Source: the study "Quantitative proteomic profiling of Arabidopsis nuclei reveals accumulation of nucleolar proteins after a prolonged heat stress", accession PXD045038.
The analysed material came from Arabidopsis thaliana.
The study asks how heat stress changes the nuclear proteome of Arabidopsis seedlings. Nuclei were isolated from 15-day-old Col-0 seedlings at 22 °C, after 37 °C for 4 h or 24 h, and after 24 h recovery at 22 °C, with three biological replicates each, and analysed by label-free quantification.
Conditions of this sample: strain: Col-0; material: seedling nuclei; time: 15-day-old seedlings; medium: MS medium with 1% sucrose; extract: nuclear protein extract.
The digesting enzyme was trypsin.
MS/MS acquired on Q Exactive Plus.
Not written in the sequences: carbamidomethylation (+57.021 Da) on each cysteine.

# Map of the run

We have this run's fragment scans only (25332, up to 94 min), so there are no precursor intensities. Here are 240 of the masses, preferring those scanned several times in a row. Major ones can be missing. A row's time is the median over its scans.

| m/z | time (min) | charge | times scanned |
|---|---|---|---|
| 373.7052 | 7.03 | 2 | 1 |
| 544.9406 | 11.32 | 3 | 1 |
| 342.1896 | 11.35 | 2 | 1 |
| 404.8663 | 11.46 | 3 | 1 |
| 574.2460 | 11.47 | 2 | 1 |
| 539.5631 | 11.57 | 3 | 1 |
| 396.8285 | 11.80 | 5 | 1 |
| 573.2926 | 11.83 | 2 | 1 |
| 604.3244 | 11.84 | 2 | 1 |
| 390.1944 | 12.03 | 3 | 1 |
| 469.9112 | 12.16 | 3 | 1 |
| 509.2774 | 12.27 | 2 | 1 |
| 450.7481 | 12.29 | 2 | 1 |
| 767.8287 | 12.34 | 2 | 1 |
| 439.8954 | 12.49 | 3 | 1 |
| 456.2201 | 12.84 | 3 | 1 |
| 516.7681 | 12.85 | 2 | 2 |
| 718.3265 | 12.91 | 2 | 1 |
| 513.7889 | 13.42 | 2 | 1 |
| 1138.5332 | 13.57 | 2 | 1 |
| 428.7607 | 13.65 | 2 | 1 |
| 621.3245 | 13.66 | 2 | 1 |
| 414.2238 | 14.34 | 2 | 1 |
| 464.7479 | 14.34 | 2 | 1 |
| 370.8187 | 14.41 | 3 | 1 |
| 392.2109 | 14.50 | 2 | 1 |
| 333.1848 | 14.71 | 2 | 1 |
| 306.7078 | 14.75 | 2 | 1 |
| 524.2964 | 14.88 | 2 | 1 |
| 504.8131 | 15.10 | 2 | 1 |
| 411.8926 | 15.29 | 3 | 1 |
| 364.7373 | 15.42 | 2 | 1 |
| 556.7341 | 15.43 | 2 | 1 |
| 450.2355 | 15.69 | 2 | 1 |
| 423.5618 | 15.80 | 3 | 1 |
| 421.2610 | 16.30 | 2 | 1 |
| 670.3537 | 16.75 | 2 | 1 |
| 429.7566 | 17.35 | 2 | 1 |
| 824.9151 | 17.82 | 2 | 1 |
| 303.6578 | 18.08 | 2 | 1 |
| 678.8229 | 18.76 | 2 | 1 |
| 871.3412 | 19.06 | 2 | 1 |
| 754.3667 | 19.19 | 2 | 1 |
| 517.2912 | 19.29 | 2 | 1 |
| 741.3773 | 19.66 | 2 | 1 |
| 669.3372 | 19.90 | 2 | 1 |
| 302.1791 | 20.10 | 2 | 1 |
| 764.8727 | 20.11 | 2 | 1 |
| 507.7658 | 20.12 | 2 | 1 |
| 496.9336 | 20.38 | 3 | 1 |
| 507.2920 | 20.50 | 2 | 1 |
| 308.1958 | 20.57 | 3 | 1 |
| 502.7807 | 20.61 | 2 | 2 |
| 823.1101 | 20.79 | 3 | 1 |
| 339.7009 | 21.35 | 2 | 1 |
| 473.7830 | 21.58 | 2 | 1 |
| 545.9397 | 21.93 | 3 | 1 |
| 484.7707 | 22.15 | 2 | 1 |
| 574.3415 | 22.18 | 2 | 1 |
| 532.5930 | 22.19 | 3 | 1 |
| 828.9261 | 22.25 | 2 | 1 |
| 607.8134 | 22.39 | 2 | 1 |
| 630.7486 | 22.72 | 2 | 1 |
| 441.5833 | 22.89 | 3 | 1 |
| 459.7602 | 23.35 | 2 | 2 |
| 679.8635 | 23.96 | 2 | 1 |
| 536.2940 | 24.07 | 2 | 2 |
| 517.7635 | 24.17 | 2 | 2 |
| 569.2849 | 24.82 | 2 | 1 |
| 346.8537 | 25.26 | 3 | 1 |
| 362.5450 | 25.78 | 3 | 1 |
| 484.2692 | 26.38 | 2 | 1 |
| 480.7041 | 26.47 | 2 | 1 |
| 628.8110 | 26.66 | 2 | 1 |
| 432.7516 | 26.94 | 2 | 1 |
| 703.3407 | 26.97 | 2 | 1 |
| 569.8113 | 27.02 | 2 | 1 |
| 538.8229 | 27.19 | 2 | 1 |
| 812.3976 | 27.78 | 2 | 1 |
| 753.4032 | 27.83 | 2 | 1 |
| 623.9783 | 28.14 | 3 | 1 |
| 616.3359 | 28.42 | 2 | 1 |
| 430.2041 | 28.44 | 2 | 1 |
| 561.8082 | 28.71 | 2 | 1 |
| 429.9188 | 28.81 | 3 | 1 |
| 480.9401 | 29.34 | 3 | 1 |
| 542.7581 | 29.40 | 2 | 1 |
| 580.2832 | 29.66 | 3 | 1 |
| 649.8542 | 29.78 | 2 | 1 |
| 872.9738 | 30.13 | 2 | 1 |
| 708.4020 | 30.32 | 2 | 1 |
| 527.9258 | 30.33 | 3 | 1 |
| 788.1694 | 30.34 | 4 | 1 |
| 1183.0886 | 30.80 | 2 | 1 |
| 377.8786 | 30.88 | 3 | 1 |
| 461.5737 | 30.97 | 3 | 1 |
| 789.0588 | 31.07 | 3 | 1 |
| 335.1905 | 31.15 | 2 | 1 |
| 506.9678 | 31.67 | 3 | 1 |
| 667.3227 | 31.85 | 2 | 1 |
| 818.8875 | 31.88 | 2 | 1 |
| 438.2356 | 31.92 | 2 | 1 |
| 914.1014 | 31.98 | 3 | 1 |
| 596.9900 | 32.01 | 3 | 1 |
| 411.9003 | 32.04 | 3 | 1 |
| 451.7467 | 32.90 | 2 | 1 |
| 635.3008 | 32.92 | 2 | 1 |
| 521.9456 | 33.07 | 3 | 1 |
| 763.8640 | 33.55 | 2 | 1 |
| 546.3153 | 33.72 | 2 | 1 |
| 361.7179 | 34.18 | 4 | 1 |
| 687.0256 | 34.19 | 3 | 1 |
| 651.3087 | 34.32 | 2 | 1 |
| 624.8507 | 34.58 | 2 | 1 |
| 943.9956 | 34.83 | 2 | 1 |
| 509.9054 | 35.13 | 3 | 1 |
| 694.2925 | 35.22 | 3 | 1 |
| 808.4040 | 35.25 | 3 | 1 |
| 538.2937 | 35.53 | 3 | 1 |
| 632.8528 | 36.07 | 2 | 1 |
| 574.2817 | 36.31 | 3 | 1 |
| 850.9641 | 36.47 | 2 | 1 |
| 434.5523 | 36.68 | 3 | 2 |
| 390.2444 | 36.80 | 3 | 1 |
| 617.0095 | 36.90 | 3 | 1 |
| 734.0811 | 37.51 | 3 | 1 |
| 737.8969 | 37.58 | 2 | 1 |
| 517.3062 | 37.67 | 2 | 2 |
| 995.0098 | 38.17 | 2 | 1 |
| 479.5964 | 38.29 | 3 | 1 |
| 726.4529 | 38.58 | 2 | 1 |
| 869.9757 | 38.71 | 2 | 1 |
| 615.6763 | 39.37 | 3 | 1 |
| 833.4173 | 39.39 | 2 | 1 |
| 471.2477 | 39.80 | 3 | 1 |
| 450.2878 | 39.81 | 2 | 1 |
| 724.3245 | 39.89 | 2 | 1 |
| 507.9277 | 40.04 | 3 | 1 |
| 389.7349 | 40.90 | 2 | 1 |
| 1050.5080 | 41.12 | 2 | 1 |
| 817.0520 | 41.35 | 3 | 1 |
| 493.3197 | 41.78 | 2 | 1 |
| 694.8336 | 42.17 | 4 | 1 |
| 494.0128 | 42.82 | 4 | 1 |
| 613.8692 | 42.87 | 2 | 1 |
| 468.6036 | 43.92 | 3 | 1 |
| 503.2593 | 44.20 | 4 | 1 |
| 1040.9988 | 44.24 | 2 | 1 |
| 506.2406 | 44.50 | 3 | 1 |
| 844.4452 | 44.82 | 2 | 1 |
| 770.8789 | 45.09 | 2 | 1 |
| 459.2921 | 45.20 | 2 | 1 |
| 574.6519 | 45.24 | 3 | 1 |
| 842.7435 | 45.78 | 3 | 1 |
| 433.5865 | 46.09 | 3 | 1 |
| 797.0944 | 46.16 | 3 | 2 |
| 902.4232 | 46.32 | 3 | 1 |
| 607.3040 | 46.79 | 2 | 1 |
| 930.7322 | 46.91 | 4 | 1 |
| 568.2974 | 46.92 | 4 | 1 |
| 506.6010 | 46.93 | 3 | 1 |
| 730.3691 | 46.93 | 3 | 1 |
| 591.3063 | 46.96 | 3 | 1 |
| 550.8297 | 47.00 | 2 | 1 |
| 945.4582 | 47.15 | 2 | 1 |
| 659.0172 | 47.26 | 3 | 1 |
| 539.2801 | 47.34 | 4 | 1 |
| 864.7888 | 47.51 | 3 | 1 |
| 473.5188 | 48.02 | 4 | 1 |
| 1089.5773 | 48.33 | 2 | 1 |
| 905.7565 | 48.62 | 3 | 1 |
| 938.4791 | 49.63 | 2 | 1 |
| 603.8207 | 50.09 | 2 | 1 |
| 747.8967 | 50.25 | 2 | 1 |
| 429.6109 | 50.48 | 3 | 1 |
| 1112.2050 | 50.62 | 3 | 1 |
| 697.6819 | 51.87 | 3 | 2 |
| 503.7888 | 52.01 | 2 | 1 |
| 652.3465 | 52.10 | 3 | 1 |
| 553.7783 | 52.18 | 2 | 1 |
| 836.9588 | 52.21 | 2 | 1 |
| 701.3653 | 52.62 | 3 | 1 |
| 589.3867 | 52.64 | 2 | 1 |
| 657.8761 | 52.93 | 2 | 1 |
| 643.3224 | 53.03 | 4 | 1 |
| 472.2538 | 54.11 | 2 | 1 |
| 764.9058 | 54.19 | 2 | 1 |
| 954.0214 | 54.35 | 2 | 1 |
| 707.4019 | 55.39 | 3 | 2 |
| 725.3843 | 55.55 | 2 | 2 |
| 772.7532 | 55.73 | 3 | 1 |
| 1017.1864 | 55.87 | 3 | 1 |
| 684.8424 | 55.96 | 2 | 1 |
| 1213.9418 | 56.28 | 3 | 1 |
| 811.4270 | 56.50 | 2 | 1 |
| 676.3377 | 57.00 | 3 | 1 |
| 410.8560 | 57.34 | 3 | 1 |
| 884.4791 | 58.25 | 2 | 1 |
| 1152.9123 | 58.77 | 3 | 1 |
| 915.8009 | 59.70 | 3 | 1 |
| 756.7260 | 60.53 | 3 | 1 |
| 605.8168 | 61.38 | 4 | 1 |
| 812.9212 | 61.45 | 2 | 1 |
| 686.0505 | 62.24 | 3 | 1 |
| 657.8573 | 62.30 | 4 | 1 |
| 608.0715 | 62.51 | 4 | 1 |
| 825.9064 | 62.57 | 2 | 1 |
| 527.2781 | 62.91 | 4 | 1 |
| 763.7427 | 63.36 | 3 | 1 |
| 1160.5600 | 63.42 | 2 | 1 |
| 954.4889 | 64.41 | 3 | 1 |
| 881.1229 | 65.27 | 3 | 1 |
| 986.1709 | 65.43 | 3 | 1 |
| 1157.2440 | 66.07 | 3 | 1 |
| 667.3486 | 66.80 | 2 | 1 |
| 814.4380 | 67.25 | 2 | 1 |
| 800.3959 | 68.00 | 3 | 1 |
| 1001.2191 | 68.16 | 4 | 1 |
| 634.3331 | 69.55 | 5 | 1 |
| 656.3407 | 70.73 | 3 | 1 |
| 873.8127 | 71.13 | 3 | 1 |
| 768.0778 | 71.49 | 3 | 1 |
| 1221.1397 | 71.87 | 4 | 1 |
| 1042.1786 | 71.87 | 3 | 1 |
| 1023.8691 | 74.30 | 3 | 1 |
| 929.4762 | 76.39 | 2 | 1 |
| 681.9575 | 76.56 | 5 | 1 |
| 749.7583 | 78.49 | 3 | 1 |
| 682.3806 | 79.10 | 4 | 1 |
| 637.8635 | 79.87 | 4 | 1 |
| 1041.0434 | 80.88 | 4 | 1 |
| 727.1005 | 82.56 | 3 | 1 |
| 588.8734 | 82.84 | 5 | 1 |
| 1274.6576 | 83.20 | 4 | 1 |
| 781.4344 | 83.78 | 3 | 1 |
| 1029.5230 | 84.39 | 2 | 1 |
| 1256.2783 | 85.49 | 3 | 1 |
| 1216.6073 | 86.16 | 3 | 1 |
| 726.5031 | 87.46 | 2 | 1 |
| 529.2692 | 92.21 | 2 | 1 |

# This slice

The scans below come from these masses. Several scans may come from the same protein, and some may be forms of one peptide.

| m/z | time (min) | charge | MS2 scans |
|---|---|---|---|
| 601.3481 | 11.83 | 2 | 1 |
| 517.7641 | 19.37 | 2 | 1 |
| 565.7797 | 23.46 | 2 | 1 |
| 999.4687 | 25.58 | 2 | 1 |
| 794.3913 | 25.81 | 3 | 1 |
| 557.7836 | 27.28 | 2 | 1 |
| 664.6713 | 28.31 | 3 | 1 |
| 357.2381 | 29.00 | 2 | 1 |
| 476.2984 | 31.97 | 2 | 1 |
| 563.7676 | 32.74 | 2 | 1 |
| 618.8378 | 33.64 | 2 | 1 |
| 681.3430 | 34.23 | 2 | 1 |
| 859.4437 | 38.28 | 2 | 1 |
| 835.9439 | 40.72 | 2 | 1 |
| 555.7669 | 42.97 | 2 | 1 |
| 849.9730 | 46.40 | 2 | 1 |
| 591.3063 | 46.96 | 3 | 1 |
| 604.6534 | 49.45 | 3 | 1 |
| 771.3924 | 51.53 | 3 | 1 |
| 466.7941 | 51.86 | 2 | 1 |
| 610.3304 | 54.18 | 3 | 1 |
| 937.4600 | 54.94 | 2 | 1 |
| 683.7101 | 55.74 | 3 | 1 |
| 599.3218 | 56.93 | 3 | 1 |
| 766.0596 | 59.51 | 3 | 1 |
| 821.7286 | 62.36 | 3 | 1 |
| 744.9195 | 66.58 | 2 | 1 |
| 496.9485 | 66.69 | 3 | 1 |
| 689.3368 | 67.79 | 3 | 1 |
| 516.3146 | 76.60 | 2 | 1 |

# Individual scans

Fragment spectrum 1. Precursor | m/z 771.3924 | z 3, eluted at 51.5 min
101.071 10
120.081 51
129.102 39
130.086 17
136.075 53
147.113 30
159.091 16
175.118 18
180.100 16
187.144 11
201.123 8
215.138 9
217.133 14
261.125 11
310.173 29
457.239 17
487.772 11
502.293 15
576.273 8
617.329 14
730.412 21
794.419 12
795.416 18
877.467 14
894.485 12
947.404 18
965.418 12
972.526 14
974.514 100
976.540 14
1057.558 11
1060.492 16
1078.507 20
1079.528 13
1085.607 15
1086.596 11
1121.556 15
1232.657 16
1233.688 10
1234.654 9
Likeliest peptide: VGYGAQGSGSTLIM(+15.99)PFLDNQLK - good, 90%
Source protein: Proteasome subunit beta type-1 (PBF1, P42742)
Fragment matches: 101.07: Q immonium | 120.08: F immonium | 129.10: a2 | 130.09: y1-NH3 | 136.08: Y immonium | 147.11: y1 | 187.14: int TL-CO | 215.14: int TL | 261.13: int IM(+15.99) | 487.77: y8++ | 502.29: y4 | 576.27: b6 | 617.33: y5 | 730.41: y6 | 877.47: y7 | 947.40: b11-H2O | 965.42: b11 | 974.51: y8 | 1057.56: y9-CH4SO | 1060.49: b12-H2O | 1078.51: b12 | 1121.56: y9 | 1234.65: y10

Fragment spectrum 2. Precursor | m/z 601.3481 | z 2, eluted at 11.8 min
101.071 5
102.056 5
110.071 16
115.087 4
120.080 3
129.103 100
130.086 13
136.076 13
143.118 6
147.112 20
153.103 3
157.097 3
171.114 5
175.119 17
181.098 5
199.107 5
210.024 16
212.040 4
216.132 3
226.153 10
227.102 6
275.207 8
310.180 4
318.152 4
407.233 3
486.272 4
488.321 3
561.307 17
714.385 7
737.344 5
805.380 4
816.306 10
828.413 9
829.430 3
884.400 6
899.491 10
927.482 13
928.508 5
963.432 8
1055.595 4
Likeliest peptide: LRSEIDNVKK - fair, 80%; alternatively something else - speculative, 20%
Source protein: Keratin, type II cytoskeletal 1 (KRT1, P04264, Homo sapiens) (or a close relative), a common contaminant, if the peptide is right
Fragment matches: 102.06: E immonium | 129.10: y1-H2O | 130.09: y1-NH3 | 147.11: y1 | 275.21: y2 | 486.27: b4 | 488.32: y4 | 714.39: b6 | 828.41: b7 | 899.49: a8 | 927.48: b8 | 1055.60: b9

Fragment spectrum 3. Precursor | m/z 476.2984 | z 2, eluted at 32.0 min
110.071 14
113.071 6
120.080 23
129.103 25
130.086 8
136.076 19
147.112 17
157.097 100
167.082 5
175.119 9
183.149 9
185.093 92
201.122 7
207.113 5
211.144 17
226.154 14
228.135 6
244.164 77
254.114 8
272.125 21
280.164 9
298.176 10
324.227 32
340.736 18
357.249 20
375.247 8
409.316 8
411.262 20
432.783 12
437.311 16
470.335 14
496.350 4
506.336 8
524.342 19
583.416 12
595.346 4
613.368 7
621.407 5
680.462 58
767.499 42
Likeliest peptide: SPSPLLLPK - firm, 99%
Source protein: Proteasome subunit beta type-1 (PBF1, P42742)
Fragment matches: 129.10: y1-H2O | 130.09: y1-NH3 | 147.11: y1 | 157.10: a2 | 167.08: b2-H2O | 183.15: int PL-CO | 185.09: b2 | 211.14: int PL | 226.15: y2-H2O | 244.16: y2 | 254.11: b3-H2O | 272.13: b3 | 280.16: int SPL-H2O | 298.18: int SPL | 324.23: int PLL | 340.74: y6++ | 357.25: y3 | 375.25: y7-H2O++ | 411.26: int SPLL | 432.78: y8++ | 437.31: int PLLL | 470.34: y4 | 583.42: y5 | 595.35: b6 | 680.46: y6 | 767.50: y7

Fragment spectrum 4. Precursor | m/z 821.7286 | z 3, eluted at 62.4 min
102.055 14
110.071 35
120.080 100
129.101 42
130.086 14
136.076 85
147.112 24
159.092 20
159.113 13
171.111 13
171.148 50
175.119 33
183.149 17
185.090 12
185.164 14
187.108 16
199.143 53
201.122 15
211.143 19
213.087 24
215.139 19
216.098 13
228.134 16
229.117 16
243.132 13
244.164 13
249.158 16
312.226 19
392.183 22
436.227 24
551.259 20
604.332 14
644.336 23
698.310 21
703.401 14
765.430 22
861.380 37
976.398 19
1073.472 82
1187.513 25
Likeliest peptide: VVLYDLVCAGSVNPDYFDFNR - firm, 99%
Source protein: Strigolactone esterase D14 (D14, Q9SQR3)
Fragment matches: 120.08: F immonium | 136.08: Y immonium | 159.11: int SV-CO | 171.15: a2 | 175.12: y1 | 185.09: int PD-CO | 187.11: int SV | 199.14: b2 | 201.12: int DL-CO | 213.09: int PD | 216.10: int AGS | 229.12: int DL | 312.23: b3 | 392.18: int LYD | 436.23: y3 | 551.26: y4 | 703.40: b6 | 861.38: y6 | 976.40: y7 | 1073.47: y8 | 1187.51: y9

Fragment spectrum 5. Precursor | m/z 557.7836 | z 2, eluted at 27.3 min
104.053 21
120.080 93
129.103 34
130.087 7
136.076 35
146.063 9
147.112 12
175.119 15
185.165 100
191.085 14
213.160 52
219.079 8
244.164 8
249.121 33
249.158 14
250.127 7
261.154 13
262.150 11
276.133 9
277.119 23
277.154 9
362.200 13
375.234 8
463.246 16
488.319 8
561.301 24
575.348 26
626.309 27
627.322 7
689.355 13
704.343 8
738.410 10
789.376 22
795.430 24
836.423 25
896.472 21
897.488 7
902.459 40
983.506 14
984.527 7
Likeliest peptide: MSTGYSILSR - firm, 99%
Source protein: Proteasome subunit beta type-1 (PBF1, P42742)
Fragment matches: 104.05: M immonium | 136.08: Y immonium | 175.12: y1 | 191.09: a2 | 219.08: b2 | 262.15: y2 | 375.23: y3 | 488.32: y4 | 575.35: y5 | 738.41: y6 | 795.43: y7 | 896.47: y8 | 983.51: y9
Apparently also in the isolation window: LVLYYTTNK, charge 2, m/z 557.81; its peaks: 147.11: y1 | 213.16: b2 | 261.15: y2 | 362.20: y3 | 463.25: y4 | 626.31: y5 | 789.38: y6 | 902.46: y7

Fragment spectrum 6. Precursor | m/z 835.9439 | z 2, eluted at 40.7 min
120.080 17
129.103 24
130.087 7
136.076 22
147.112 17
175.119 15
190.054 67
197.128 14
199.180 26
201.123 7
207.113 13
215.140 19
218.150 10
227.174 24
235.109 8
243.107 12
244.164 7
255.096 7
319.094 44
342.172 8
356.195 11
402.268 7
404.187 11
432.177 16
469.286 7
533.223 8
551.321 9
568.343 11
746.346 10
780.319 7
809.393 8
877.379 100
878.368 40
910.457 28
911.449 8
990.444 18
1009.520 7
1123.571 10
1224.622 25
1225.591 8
Likeliest peptide: LIVNQLLPPSSSDCK - good, 90%
Source protein: ATPase GET3B (GET3B, A1L4Y1)
Fragment matches: 129.10: y1-H2O | 130.09: y1-NH3 | 147.11: y1 | 199.18: a2 | 227.17: b2 | 551.32: b5-NH3 | 568.34: b5 | 780.32: y7 | 877.38: y8 | 990.44: y9

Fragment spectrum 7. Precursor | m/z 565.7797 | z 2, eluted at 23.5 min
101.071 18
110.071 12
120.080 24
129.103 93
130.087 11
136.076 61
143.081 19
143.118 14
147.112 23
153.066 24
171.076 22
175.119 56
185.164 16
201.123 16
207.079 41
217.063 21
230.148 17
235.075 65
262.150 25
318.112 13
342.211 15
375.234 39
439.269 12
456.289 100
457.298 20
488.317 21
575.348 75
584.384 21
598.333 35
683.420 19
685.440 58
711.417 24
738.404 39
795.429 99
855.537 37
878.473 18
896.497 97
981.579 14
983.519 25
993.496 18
Relative to scan 5, this peptide measures about 15.99 Da heavier. Recurring here: that scan's y1, y2, y3, y4, y5, y6, y7 and y9. Moved by the same mass: that scan's b2 to 235.08.
Likeliest peptide: M(+15.99)STGYSILSR - firm, 99%
Source protein: Proteasome subunit beta type-1 (PBF1, P42742)
Fragment matches: 136.08: Y immonium | 171.08: b2-CH4SO | 175.12: y1 | 201.12: int SI | 207.08: a2 | 217.06: b2-H2O | 235.08: b2 | 262.15: y2 | 318.11: b3-H2O | 375.23: y3 | 488.32: y4 | 575.35: y5 | 738.40: y6 | 795.43: y7 | 878.47: y8-H2O | 896.50: y8 | 983.52: y9
Apparently also in the isolation window: VLRDNIQGITKPAIR, charge 3, m/z 565.34; its peaks: 456.29: y4 | 584.38: y5 | 598.33: b5 | 711.42: b6 | 855.54: y8

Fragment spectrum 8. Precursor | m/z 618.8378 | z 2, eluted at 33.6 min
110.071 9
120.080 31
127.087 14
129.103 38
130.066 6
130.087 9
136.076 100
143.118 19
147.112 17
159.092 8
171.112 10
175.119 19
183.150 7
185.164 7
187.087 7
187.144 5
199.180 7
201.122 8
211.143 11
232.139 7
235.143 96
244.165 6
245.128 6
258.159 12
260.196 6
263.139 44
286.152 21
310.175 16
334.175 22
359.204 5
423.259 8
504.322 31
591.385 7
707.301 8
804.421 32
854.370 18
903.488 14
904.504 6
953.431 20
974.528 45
Likeliest peptide: YVAVGNEPFLK - firm, 99%
Source protein: Glucan endo-1,3-beta-glucosidase 5 (At4g31140, Q9M088)
Fragment matches: 120.08: F immonium | 129.10: y1-H2O | 130.09: y1-NH3 | 136.08: Y immonium | 143.12: int VA-CO | 147.11: y1 | 171.11: int VA | 235.14: a2 | 245.13: b2-H2O | 260.20: y2 | 263.14: b2 | 334.18: b3 | 504.32: y4 | 804.42: y7 | 903.49: y8 | 974.53: y9

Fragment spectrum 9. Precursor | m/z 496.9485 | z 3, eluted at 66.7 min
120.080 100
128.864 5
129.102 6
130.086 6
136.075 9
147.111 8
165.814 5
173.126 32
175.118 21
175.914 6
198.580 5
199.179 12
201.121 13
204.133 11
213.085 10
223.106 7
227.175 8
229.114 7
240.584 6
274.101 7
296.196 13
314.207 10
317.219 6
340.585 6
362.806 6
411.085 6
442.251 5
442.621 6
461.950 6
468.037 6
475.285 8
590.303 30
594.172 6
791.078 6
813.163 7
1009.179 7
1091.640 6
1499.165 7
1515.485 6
Likeliest peptide: LLSLPDFLDASIGK - firm, 99%
Source protein: ATPase GET3B (GET3B, A1L4Y1)
Fragment matches: 120.08: F immonium | 129.10: y1-H2O | 130.09: y1-NH3 | 147.11: y1 | 173.13: int LS-CO | 199.18: a2 | 201.12: int LS | 204.13: y2 | 213.09: int PD | 227.18: b2 | 274.10: int DAS | 296.20: b3-H2O | 314.21: b3 | 317.22: y3 | 475.29: y5 | 590.30: y6

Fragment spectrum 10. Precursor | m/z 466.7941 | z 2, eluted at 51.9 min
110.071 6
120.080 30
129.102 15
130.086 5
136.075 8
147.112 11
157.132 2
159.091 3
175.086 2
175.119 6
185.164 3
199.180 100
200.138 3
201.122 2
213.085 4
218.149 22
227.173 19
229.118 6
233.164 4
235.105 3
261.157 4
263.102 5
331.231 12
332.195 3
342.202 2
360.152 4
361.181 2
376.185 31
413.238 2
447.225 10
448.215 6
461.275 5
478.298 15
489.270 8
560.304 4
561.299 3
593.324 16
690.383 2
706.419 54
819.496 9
Likeliest peptide: LIIDFLAK - firm, 99%
Source protein: GDSL esterase/lipase At4g01130 (At4g01130, Q9M153)
Fragment matches: 120.08: F immonium | 129.10: y1-H2O | 130.09: y1-NH3 | 147.11: y1 | 199.18: a2 | 200.14: y2-H2O | 201.12: y2-NH3 | 218.15: y2 | 227.17: b2 | 229.12: int ID | 233.16: int FL-CO | 235.11: int DF-CO | 261.16: int FL | 263.10: int DF | 331.23: y3 | 332.20: int FLA | 342.20: int IID | 376.19: int IDF | 461.28: y4-NH3 | 478.30: y4 | 489.27: int IIDF | 593.32: y5 | 819.50: y7

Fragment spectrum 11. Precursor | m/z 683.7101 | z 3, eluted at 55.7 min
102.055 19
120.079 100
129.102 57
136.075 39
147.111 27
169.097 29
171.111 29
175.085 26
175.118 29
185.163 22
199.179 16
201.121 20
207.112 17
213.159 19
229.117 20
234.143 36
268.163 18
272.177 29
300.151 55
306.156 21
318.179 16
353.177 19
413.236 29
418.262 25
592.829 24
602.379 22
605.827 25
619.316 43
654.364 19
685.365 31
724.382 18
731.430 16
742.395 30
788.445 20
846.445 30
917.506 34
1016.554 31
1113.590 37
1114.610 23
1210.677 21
Likeliest peptide: LGELLDTPPPGLDEAIAISK - firm, 99%
Source protein: ATPase GET3B (GET3B, A1L4Y1)
Fragment matches: 102.06: E immonium | 129.10: y1-H2O | 147.11: y1 | 171.11: b2 | 201.12: y4-NH3++ | 234.14: y2 | 268.16: int PGL | 300.15: b3 | 413.24: b4 | 418.26: y4 | 602.38: y6 | 605.83: y12++ | 654.36: y13++ | 724.38: b7-H2O | 731.43: y7 | 742.40: b7 | 846.45: y8 | 1016.55: y10 | 1113.59: y11 | 1210.68: y12

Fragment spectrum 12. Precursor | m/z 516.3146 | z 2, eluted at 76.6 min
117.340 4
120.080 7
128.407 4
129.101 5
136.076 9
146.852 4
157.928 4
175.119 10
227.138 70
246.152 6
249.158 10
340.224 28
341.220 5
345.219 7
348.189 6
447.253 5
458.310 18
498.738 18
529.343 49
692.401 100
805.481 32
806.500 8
Likeliest peptide: (+42.01)-AILYALVAR - firm, 99%
Source protein: Vesicle-associated membrane protein 711 (VAMP711, O49377)
Fragment matches: 136.08: Y immonium | 175.12: y1 | 227.14: b2 | 246.15: y2 | 340.22: b3 | 345.22: y3 | 348.19: int LYA | 458.31: y4 | 529.34: y5 | 692.40: y6 | 805.48: y7

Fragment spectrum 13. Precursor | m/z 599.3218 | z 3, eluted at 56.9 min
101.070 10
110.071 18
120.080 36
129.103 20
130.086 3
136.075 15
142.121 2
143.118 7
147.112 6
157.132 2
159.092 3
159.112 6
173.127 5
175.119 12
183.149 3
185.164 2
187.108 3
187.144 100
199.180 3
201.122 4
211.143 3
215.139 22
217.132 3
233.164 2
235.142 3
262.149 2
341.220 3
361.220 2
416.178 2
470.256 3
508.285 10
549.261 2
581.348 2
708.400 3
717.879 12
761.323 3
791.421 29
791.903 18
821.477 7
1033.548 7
Likeliest peptide: TLFNMRPDISLFVSR - firm, 99%
Source protein: Strigolactone esterase D14 (D14, Q9SQR3)
Fragment matches: 120.08: F immonium | 159.11: int VS-CO | 173.13: int IS-CO | 175.12: y1 | 187.11: int VS | 187.14: a2 | 201.12: int IS | 215.14: b2 | 262.15: y2 | 361.22: y3 | 508.29: y4 | 549.26: int FNMR | 708.40: y6 | 717.88: y12++ | 791.42: y13++ | 821.48: y7 | 1033.55: y9

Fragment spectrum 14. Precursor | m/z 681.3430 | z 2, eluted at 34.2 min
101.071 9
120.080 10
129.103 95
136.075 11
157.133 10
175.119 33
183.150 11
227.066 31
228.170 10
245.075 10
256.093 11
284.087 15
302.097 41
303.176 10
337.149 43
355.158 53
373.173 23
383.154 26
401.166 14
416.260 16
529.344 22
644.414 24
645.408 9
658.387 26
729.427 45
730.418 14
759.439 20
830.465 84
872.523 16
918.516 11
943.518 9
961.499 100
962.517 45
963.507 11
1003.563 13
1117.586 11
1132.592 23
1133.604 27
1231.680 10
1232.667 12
Likeliest peptide: EDGVMTAELLQR - firm, 99%
Source protein: Protein disulfide isomerase pTAC5, chloroplastic (PTAC5, A1A6M1)
Fragment matches: 101.07: Q immonium | 175.12: y1 | 227.07: b2-H2O | 245.08: b2 | 284.09: b3-H2O | 302.10: b3 | 303.18: y2 | 373.17: a4 | 383.15: b4-H2O | 401.17: b4 | 416.26: y3 | 529.34: y4 | 658.39: y5 | 729.43: y6 | 830.47: y7 | 961.50: y8 | 1117.59: y10

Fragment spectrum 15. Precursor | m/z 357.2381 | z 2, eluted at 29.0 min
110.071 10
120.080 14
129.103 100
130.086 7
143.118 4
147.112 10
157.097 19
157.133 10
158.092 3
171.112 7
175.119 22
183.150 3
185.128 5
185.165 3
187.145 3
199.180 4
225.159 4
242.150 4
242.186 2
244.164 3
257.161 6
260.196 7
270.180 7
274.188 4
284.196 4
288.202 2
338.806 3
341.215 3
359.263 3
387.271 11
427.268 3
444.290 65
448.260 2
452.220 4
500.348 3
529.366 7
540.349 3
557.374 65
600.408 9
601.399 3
Likeliest peptide: GVLGLVR - firm, 99%
Source protein: Strigolactone esterase D14 (D14, Q9SQR3)
Fragment matches: 129.10: a2 | 143.12: int LG-CO | 157.10: b2 | 158.09: y1-NH3 | 171.11: int LG | 175.12: y1 | 242.19: a3 | 257.16: y2-NH3 | 270.18: b3 | 274.19: y2 | 284.20: int LGL | 387.27: y3 | 427.27: y4-NH3 | 444.29: y4 | 540.35: y5-NH3 | 557.37: y5

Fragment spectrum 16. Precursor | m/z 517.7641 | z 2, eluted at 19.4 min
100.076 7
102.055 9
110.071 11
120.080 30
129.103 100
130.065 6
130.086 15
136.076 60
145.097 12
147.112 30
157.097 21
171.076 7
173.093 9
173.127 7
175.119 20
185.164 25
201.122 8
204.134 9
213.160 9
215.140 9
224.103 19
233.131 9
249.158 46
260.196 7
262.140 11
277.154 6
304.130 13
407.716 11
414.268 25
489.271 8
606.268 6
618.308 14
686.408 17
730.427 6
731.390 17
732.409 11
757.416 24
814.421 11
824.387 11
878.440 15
Likeliest peptide: GVM(+15.99)IENIDK - firm, 99%
Source protein: Vesicle-associated membrane protein 711 (VAMP711, O49377)
Fragment matches: 102.06: E immonium | 129.10: a2 | 130.09: y1-NH3 | 147.11: y1 | 157.10: b2 | 262.14: y2 | 304.13: b3 | 489.27: y4 | 618.31: y5 | 731.39: y6 | 878.44: y7

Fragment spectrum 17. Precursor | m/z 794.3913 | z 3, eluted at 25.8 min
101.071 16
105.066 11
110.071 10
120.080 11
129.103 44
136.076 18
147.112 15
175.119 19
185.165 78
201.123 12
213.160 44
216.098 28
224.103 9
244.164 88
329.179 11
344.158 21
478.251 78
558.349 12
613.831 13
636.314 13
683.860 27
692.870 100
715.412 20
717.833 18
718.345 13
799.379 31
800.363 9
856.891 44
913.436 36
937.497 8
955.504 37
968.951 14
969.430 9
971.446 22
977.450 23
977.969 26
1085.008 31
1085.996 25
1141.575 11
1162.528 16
Likeliest peptide: VLSQQIDYYSNDPNADRINR - firm, 99%
Source protein: Vesicle-associated membrane protein 711 (VAMP711, O49377)
Fragment matches: 101.07: Q immonium | 136.08: Y immonium | 175.12: y1 | 185.17: a2 | 201.12: int LS | 213.16: b2 | 216.10: int SQ | 344.16: int SQQ | 478.25: y8++ | 558.35: y4 | 636.31: y11++ | 717.83: y12++ | 799.38: y13++ | 856.89: y14++ | 913.44: y15++ | 937.50: y8-H2O | 955.50: y8 | 968.95: y16-NH3++ | 977.45: y16++ | 1085.01: y18++

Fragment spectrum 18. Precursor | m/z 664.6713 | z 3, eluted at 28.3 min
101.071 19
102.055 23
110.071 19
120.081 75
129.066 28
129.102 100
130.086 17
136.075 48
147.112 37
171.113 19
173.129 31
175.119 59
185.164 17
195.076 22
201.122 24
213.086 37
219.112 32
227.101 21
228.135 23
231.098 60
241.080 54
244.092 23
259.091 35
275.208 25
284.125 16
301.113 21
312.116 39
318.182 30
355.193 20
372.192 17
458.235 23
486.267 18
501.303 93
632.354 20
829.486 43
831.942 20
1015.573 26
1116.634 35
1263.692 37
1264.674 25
Likeliest peptide: EEAGN(+0.98)GAVFTSVTQVPEKK - good, 90%
Source protein: Protein disulfide isomerase pTAC5, chloroplastic (PTAC5, A1A6M1)
Fragment matches: 101.07: Q immonium | 102.06: a1 | 120.08: F immonium | 129.07: int AG | 129.10: y1-H2O | 130.09: y1-NH3 | 147.11: y1 | 171.11: int AV | 173.13: int VT-CO | 201.12: int VT | 227.10: int PE | 228.14: int QV | 231.10: a2 | 241.08: b2-H2O | 244.09: int AGN(+0.98) | 259.09: b2 | 275.21: y2 | 301.11: int AGN(+0.98)G | 312.12: b3-H2O | 318.18: int AVF | 501.30: y4 | 632.35: y11++ | 829.49: y7 | 831.94: y16++ | 1015.57: y9 | 1116.63: y10 | 1263.69: y11

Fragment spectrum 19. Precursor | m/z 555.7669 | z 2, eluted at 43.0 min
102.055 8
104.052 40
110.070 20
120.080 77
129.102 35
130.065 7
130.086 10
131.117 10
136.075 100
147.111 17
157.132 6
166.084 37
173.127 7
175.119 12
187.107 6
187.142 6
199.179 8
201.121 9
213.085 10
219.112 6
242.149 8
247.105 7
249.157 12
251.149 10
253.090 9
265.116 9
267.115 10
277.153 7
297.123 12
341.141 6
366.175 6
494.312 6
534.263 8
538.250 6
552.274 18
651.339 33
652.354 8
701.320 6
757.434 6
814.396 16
Likeliest peptide: IHDSVVYMF - firm, 99%
Source protein: V-type proton ATPase subunit d1 (VHA-d1, Q9LJI5) (or a close relative)
Fragment matches: 104.05: M immonium | 110.07: H immonium | 120.08: F immonium | 136.08: Y immonium | 166.08: y1 | 187.11: int SV | 251.15: b2 | 253.09: int HD | 297.12: y2 | 366.18: b3 | 534.26: b5-H2O | 552.27: b5 | 651.34: b6 | 814.40: b7

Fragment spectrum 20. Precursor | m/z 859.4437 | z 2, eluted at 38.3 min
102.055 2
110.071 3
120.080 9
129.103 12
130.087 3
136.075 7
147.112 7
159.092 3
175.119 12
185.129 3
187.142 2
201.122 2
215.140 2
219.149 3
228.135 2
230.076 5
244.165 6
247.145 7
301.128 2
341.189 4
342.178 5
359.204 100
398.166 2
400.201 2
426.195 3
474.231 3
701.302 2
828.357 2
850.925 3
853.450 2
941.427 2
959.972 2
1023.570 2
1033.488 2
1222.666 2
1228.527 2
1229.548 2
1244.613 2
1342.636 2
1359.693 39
Likeliest peptide: VFLLGENRWEDPSR - good, 90%
Source protein: Protein disulfide isomerase pTAC5, chloroplastic (PTAC5, A1A6M1)
Fragment matches: 102.06: E immonium | 120.08: F immonium | 159.09: W immonium | 175.12: y1 | 219.15: a2 | 247.15: b2 | 342.18: y3-NH3 | 359.20: y3 | 474.23: y4 | 850.93: precursor-NH3++ | 1228.53: y10-NH3 | 1342.64: b11-NH3

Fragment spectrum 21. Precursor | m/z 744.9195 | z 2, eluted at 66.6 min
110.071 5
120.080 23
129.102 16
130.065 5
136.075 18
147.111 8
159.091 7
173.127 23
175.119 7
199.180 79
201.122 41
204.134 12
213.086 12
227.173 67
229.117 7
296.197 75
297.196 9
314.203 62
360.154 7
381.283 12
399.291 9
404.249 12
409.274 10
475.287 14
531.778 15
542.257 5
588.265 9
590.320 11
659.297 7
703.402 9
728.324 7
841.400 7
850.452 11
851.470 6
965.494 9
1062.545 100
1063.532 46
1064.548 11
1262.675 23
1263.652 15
The same neutral mass as scan 9, in a different charge state and at about the same time. Recurring here: that scan's b2, b3, y1, y2 and y5.
Likeliest peptide: LLSLPDFLDASIGK - firm, 99%
Source protein: ATPase GET3B (GET3B, A1L4Y1)
Fragment matches: 120.08: F immonium | 129.10: y1-H2O | 147.11: y1 | 173.13: int LS-CO | 199.18: a2 | 201.12: int LS | 204.13: y2 | 213.09: int PD | 227.17: b2 | 229.12: int LD | 296.20: b3-H2O | 314.20: b3 | 360.15: int PDF | 404.25: y4 | 409.27: b4-H2O | 475.29: y5 | 531.78: y10++ | 588.27: int PDFLD | 590.32: y6 | 703.40: y7 | 850.45: y8 | 965.49: y9 | 1062.55: y10 | 1262.68: y12

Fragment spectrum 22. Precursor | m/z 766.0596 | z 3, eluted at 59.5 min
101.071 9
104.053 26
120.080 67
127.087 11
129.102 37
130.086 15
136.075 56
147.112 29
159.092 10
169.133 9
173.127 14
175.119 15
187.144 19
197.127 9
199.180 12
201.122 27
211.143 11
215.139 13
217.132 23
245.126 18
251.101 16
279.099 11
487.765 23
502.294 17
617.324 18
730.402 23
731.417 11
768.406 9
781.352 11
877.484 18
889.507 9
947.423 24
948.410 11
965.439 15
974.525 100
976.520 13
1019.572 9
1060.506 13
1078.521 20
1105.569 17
Against scan 1, the neutral mass is about 16.00 Da lighter. The peaks in common include scan 1's b12, y1, y4, y5, y6, y7, y8 and y8++. Shifted by that mass: scan 1's y9 to 1105.57.
Likeliest peptide: VGYGAQGSGSTLIMPFLDNQLK - good, 90%
Source protein: Proteasome subunit beta type-1 (PBF1, P42742)
Fragment matches: 101.07: Q immonium | 104.05: M immonium | 120.08: F immonium | 129.10: a2 | 130.09: y1-NH3 | 136.08: Y immonium | 147.11: y1 | 187.14: int TL-CO | 197.13: int TL-H2O | 215.14: int TL | 217.13: int PF-CO | 245.13: int PF | 487.77: y8++ | 502.29: y4 | 617.32: y5 | 730.40: y6 | 877.48: y7 | 947.42: b11-H2O | 948.41: b11-NH3 | 965.44: b11 | 974.53: y8 | 1060.51: b12-H2O | 1078.52: b12 | 1105.57: y9

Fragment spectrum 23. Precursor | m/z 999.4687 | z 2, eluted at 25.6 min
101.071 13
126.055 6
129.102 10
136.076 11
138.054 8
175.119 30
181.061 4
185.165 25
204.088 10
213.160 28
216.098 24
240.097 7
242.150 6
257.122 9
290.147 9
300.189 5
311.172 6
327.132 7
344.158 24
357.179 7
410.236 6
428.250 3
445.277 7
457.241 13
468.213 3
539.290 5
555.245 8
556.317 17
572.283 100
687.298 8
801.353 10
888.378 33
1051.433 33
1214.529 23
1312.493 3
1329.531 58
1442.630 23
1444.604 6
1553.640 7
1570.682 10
Compared with scan 17, the neutral mass is about 383.23 Da lighter. Shared peaks include scan 17's b2 and y1. Shifted by that mass: that scan's y8 to 572.28 (y5 here).
Likeliest peptide: VLSQQIDYYSNDPNADR - firm, 99%
Source protein: Vesicle-associated membrane protein 711 (VAMP711, O49377)
Fragment matches: 101.07: Q immonium | 136.08: Y immonium | 175.12: y1 | 185.17: a2 | 213.16: b2 | 216.10: int SQ | 242.15: int QI | 290.15: y2 | 300.19: b3 | 327.13: int NDP | 344.16: y3-NH3 | 357.18: int QID | 410.24: b4-H2O | 428.25: b4 | 457.24: int LSQQ | 539.29: b5-NH3 | 555.25: y5-NH3 | 556.32: b5 | 572.28: y5 | 687.30: y6 | 801.35: y7 | 888.38: y8 | 1051.43: y9 | 1214.53: y10 | 1312.49: y11-NH3 | 1329.53: y11 | 1442.63: y12 | 1553.64: y13-NH3 | 1570.68: y13

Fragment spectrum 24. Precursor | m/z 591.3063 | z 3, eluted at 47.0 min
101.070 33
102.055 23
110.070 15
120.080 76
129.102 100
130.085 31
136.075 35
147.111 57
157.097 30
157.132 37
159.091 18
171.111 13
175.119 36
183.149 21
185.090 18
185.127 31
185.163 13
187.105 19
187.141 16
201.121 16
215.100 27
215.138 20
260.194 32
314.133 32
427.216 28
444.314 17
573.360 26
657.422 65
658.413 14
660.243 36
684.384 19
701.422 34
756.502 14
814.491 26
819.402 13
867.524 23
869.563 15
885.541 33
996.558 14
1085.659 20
Likeliest peptide: VGSEGDDVQALQEALLK - firm, 99%
Source protein: Protein disulfide isomerase pTAC5, chloroplastic (PTAC5, A1A6M1)
Fragment matches: 101.07: Q immonium | 102.06: E immonium | 129.10: a2 | 130.09: y1-NH3 | 147.11: y1 | 157.10: b2 | 157.13: int AL-CO | 185.13: int AL | 187.11: int DV-CO | 187.14: y3++ | 215.10: int DV | 260.19: y2 | 444.31: y4 | 573.36: y5 | 660.24: b7 | 684.38: y6-NH3 | 701.42: y6 | 814.49: y7 | 867.52: y8-H2O | 885.54: y8 | 996.56: y9-NH3

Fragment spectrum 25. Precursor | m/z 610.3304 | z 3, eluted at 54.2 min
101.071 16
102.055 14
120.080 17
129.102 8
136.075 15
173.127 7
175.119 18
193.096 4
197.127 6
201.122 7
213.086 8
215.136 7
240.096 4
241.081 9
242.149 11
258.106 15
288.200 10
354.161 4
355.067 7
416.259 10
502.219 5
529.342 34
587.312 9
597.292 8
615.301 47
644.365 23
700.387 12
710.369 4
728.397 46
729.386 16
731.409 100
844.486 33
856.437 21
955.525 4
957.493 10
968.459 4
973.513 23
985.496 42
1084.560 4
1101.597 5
Likeliest peptide: ERESLLQEISDLQLR - firm, 99%
Source protein: Protein disulfide isomerase pTAC5, chloroplastic (PTAC5, A1A6M1)
Fragment matches: 101.07: Q immonium | 102.06: a1 | 173.13: int SL-CO | 175.12: y1 | 201.12: int SL | 240.10: int QE-H2O | 242.15: int LQ | 258.11: int QE | 288.20: y2 | 416.26: y3 | 502.22: b4 | 529.34: y4 | 587.31: a5 | 597.29: b5-H2O | 615.30: b5 | 644.37: y5 | 710.37: b6-H2O | 728.40: b6 | 731.41: y6 | 844.49: y7 | 856.44: b7 | 955.53: y8-H2O | 957.49: a8 | 968.46: b8-NH3 | 973.51: y8 | 985.50: b8 | 1084.56: y9-NH3 | 1101.60: y9

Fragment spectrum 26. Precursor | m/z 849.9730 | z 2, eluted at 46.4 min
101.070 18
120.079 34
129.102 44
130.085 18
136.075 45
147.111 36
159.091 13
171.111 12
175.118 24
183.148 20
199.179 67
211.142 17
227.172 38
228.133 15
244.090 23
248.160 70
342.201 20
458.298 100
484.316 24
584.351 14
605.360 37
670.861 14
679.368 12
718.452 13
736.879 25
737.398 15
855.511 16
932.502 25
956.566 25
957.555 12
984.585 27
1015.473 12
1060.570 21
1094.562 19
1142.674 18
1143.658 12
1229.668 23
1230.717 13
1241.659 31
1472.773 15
Likeliest peptide: LLDQSSVTHLFPITK - firm, 99%
Source protein: Proteasome subunit alpha type-6-A (PAA1, O81146)
Fragment matches: 101.07: Q immonium | 120.08: F immonium | 129.10: y1-H2O | 130.09: y1-NH3 | 147.11: y1 | 183.15: int PI-CO | 199.18: a2 | 211.14: int PI | 227.17: b2 | 244.09: int DQ | 248.16: y2 | 342.20: b3 | 458.30: y4 | 605.36: y5 | 670.86: y12-NH3++ | 679.37: y12++ | 718.45: y6 | 736.88: y13++ | 855.51: y7 | 956.57: y8 | 1142.67: y10 | 1229.67: y11 | 1241.66: b11 | 1472.77: y13

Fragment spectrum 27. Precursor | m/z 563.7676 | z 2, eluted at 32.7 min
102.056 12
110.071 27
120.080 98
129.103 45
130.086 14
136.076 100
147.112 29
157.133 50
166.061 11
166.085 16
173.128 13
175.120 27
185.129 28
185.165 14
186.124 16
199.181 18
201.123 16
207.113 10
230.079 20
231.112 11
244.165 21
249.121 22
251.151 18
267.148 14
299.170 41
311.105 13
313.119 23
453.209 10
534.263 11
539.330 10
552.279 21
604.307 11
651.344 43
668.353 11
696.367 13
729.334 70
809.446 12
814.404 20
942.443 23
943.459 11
Relative to scan 19, this peptide measures about 16.00 Da heavier. Recurring here: scan 19's b2, b5, b6, b7 and y1. Moved by the same mass: scan 19's y2 to 313.12.
Likeliest peptide: IHDSVVYM(+15.99)F - firm, 99%
Source protein: V-type proton ATPase subunit d1 (VHA-d1, Q9LJI5) (or a close relative)
Fragment matches: 110.07: H immonium | 120.08: F immonium | 136.08: Y immonium | 166.09: y1 | 249.12: y2-CH4SO | 251.15: b2 | 313.12: y2 | 453.21: b4 | 534.26: b5-H2O | 552.28: b5 | 651.34: b6 | 814.40: b7

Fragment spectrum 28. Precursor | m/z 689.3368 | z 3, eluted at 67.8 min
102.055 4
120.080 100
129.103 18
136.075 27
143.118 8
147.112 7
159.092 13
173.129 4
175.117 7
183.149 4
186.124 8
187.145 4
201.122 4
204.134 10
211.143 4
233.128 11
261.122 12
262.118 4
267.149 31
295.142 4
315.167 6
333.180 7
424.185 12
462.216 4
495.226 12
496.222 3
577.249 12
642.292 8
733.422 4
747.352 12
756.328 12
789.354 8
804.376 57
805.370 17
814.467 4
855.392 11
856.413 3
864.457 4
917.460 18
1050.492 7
Likeliest peptide: FFPYYAFNVLGGLDEEGK - firm, 99%
Source protein: Proteasome subunit beta type-1 (PBF1, P42742)
Fragment matches: 102.06: E immonium | 120.08: F immonium | 129.10: y1-H2O | 136.08: Y immonium | 147.11: y1 | 186.12: y2-H2O | 204.13: y2 | 233.13: int PY-CO | 261.12: int PY | 262.12: int FN | 267.15: a2 | 295.14: b2 | 315.17: y3-H2O | 333.18: y3 | 424.19: int PYY | 462.22: y4 | 495.23: int PYYA | 496.22: int YAFN | 577.25: y5 | 642.29: int PYYAF | 747.35: y7 | 789.35: b6 | 804.38: y8 | 917.46: y9 | 1050.49: b8

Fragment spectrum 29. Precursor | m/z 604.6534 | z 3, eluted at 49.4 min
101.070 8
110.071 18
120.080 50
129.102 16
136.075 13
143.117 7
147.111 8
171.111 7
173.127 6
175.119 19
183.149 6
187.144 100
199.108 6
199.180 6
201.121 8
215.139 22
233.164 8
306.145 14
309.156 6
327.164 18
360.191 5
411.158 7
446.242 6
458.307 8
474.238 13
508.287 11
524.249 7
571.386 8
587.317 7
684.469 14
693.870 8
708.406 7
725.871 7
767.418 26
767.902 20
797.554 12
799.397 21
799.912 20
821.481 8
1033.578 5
Relative to scan 13, this peptide measures about 15.99 Da heavier. Recurring here: that scan's b2, y1, y4, y6 and y7. Shifted by that mass, divided by the ion's charge: scan 13's y12++ to 725.87.
Likeliest peptide: TLFNM(+15.99)RPDISLFVSR - firm, 99%
Source protein: Strigolactone esterase D14 (D14, Q9SQR3)
Fragment matches: 120.08: F immonium | 173.13: int IS-CO | 175.12: y1 | 187.14: a2 | 201.12: int IS | 215.14: b2 | 508.29: y4 | 708.41: y6 | 725.87: y12++ | 799.40: y13++ | 821.48: y7 | 1033.58: y9

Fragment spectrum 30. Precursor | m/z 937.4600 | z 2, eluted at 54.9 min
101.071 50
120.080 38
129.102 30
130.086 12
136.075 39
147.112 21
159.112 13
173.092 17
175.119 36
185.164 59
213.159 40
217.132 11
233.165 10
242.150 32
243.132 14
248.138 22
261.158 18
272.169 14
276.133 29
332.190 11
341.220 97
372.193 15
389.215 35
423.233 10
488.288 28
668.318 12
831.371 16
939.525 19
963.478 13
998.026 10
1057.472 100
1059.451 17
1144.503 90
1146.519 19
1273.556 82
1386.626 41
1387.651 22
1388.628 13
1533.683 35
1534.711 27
Likeliest peptide: VIQFLESPEYNMFTR - firm, 99%
Source protein: ATPase GET3B (GET3B, A1L4Y1)
Fragment matches: 101.07: Q immonium | 120.08: F immonium | 136.08: Y immonium | 175.12: y1 | 185.16: a2 | 213.16: b2 | 233.17: int FL-CO | 242.15: int IQ | 243.13: int LE | 248.14: int QF-CO | 261.16: int FL | 276.13: int QF | 341.22: b3 | 389.22: int IQF | 423.23: y3 | 488.29: b4 | 668.32: y5 | 831.37: y6 | 1057.47: y8 | 1144.50: y9 | 1273.56: y10 | 1386.63: y11 | 1533.68: y12

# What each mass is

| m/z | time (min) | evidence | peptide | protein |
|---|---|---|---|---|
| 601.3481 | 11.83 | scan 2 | LRSEIDNVKK (uncertain) | KRT1 of Homo sapiens (or a close relative), a contaminant, if the peptide is right |
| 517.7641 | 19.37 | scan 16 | GVM(+15.99)IENIDK | VAMP711 |
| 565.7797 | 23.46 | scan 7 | M(+15.99)STGYSILSR | PBF1 |
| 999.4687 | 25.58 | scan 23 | VLSQQIDYYSNDPNADR | VAMP711 |
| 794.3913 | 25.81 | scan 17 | VLSQQIDYYSNDPNADRINR | VAMP711 |
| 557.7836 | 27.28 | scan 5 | MSTGYSILSR | PBF1 |
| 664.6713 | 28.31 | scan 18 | EEAGN(+0.98)GAVFTSVTQVPEKK | PTAC5 |
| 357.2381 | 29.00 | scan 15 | GVLGLVR | D14 |
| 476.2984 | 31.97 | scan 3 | SPSPLLLPK | PBF1 |
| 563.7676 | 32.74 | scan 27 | IHDSVVYM(+15.99)F | VHA-d1 (or a close relative) |
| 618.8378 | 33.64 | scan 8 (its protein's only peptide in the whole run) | YVAVGNEPFLK | At4g31140 (rests on one peptide) |
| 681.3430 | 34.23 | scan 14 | EDGVMTAELLQR | PTAC5 |
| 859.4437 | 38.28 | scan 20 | VFLLGENRWEDPSR | PTAC5 |
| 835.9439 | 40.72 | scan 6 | LIVNQLLPPSSSDCK | GET3B |
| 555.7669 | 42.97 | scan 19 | IHDSVVYMF | VHA-d1 (or a close relative) |
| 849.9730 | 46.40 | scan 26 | LLDQSSVTHLFPITK | PAA1 |
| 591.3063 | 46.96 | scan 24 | VGSEGDDVQALQEALLK | PTAC5 |
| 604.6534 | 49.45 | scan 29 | TLFNM(+15.99)RPDISLFVSR | D14 |
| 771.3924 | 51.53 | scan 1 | VGYGAQGSGSTLIM(+15.99)PFLDNQLK | PBF1 |
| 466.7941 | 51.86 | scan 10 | LIIDFLAK | At4g01130 |
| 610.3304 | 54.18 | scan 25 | ERESLLQEISDLQLR | PTAC5 |
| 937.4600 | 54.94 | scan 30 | VIQFLESPEYNMFTR | GET3B |
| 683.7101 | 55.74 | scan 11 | LGELLDTPPPGLDEAIAISK | GET3B |
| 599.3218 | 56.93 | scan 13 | TLFNMRPDISLFVSR | D14 |
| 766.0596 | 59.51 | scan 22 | VGYGAQGSGSTLIMPFLDNQLK | PBF1 |
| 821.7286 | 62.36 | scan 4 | VVLYDLVCAGSVNPDYFDFNR | D14 |
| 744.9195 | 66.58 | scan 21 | LLSLPDFLDASIGK | GET3B |
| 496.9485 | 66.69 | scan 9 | LLSLPDFLDASIGK | GET3B |
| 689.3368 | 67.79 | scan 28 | FFPYYAFNVLGGLDEEGK | PBF1 |
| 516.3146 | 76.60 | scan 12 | (+42.01)-AILYALVAR | VAMP711 |

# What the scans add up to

- Scans 1, 3, 5, 7, 22 and 28: 4 peptides of Proteasome subunit beta type-1 (PBF1, P42742). These scans cover residues 35-44, 107-124 and 139-169 of its 223 residues.
- Scans 4, 13, 15 and 29: 3 peptides of Strigolactone esterase D14 (D14, Q9SQR3). These scans cover residues 48-68, 178-192 and 201-207 of its 267 residues.
- Scans 6, 9, 11, 21 and 30: 4 peptides of ATPase GET3B (GET3B, A1L4Y1). These scans cover residues 199-233, 247-260 and 345-359 of its 411 residues.
- Scans 12, 16, 17 and 23: 4 peptides of Vesicle-associated membrane protein 711 (VAMP711, O49377). These scans cover residues 2-10, 110-129 and 139-147 of its 219 residues.
- Scans 14, 18, 20, 24 and 25: 5 peptides of Protein disulfide isomerase pTAC5, chloroplastic (PTAC5, A1A6M1). These scans cover residues 78-92, 180-196, 230-241, 261-279 and 298-311 of its 387 residues.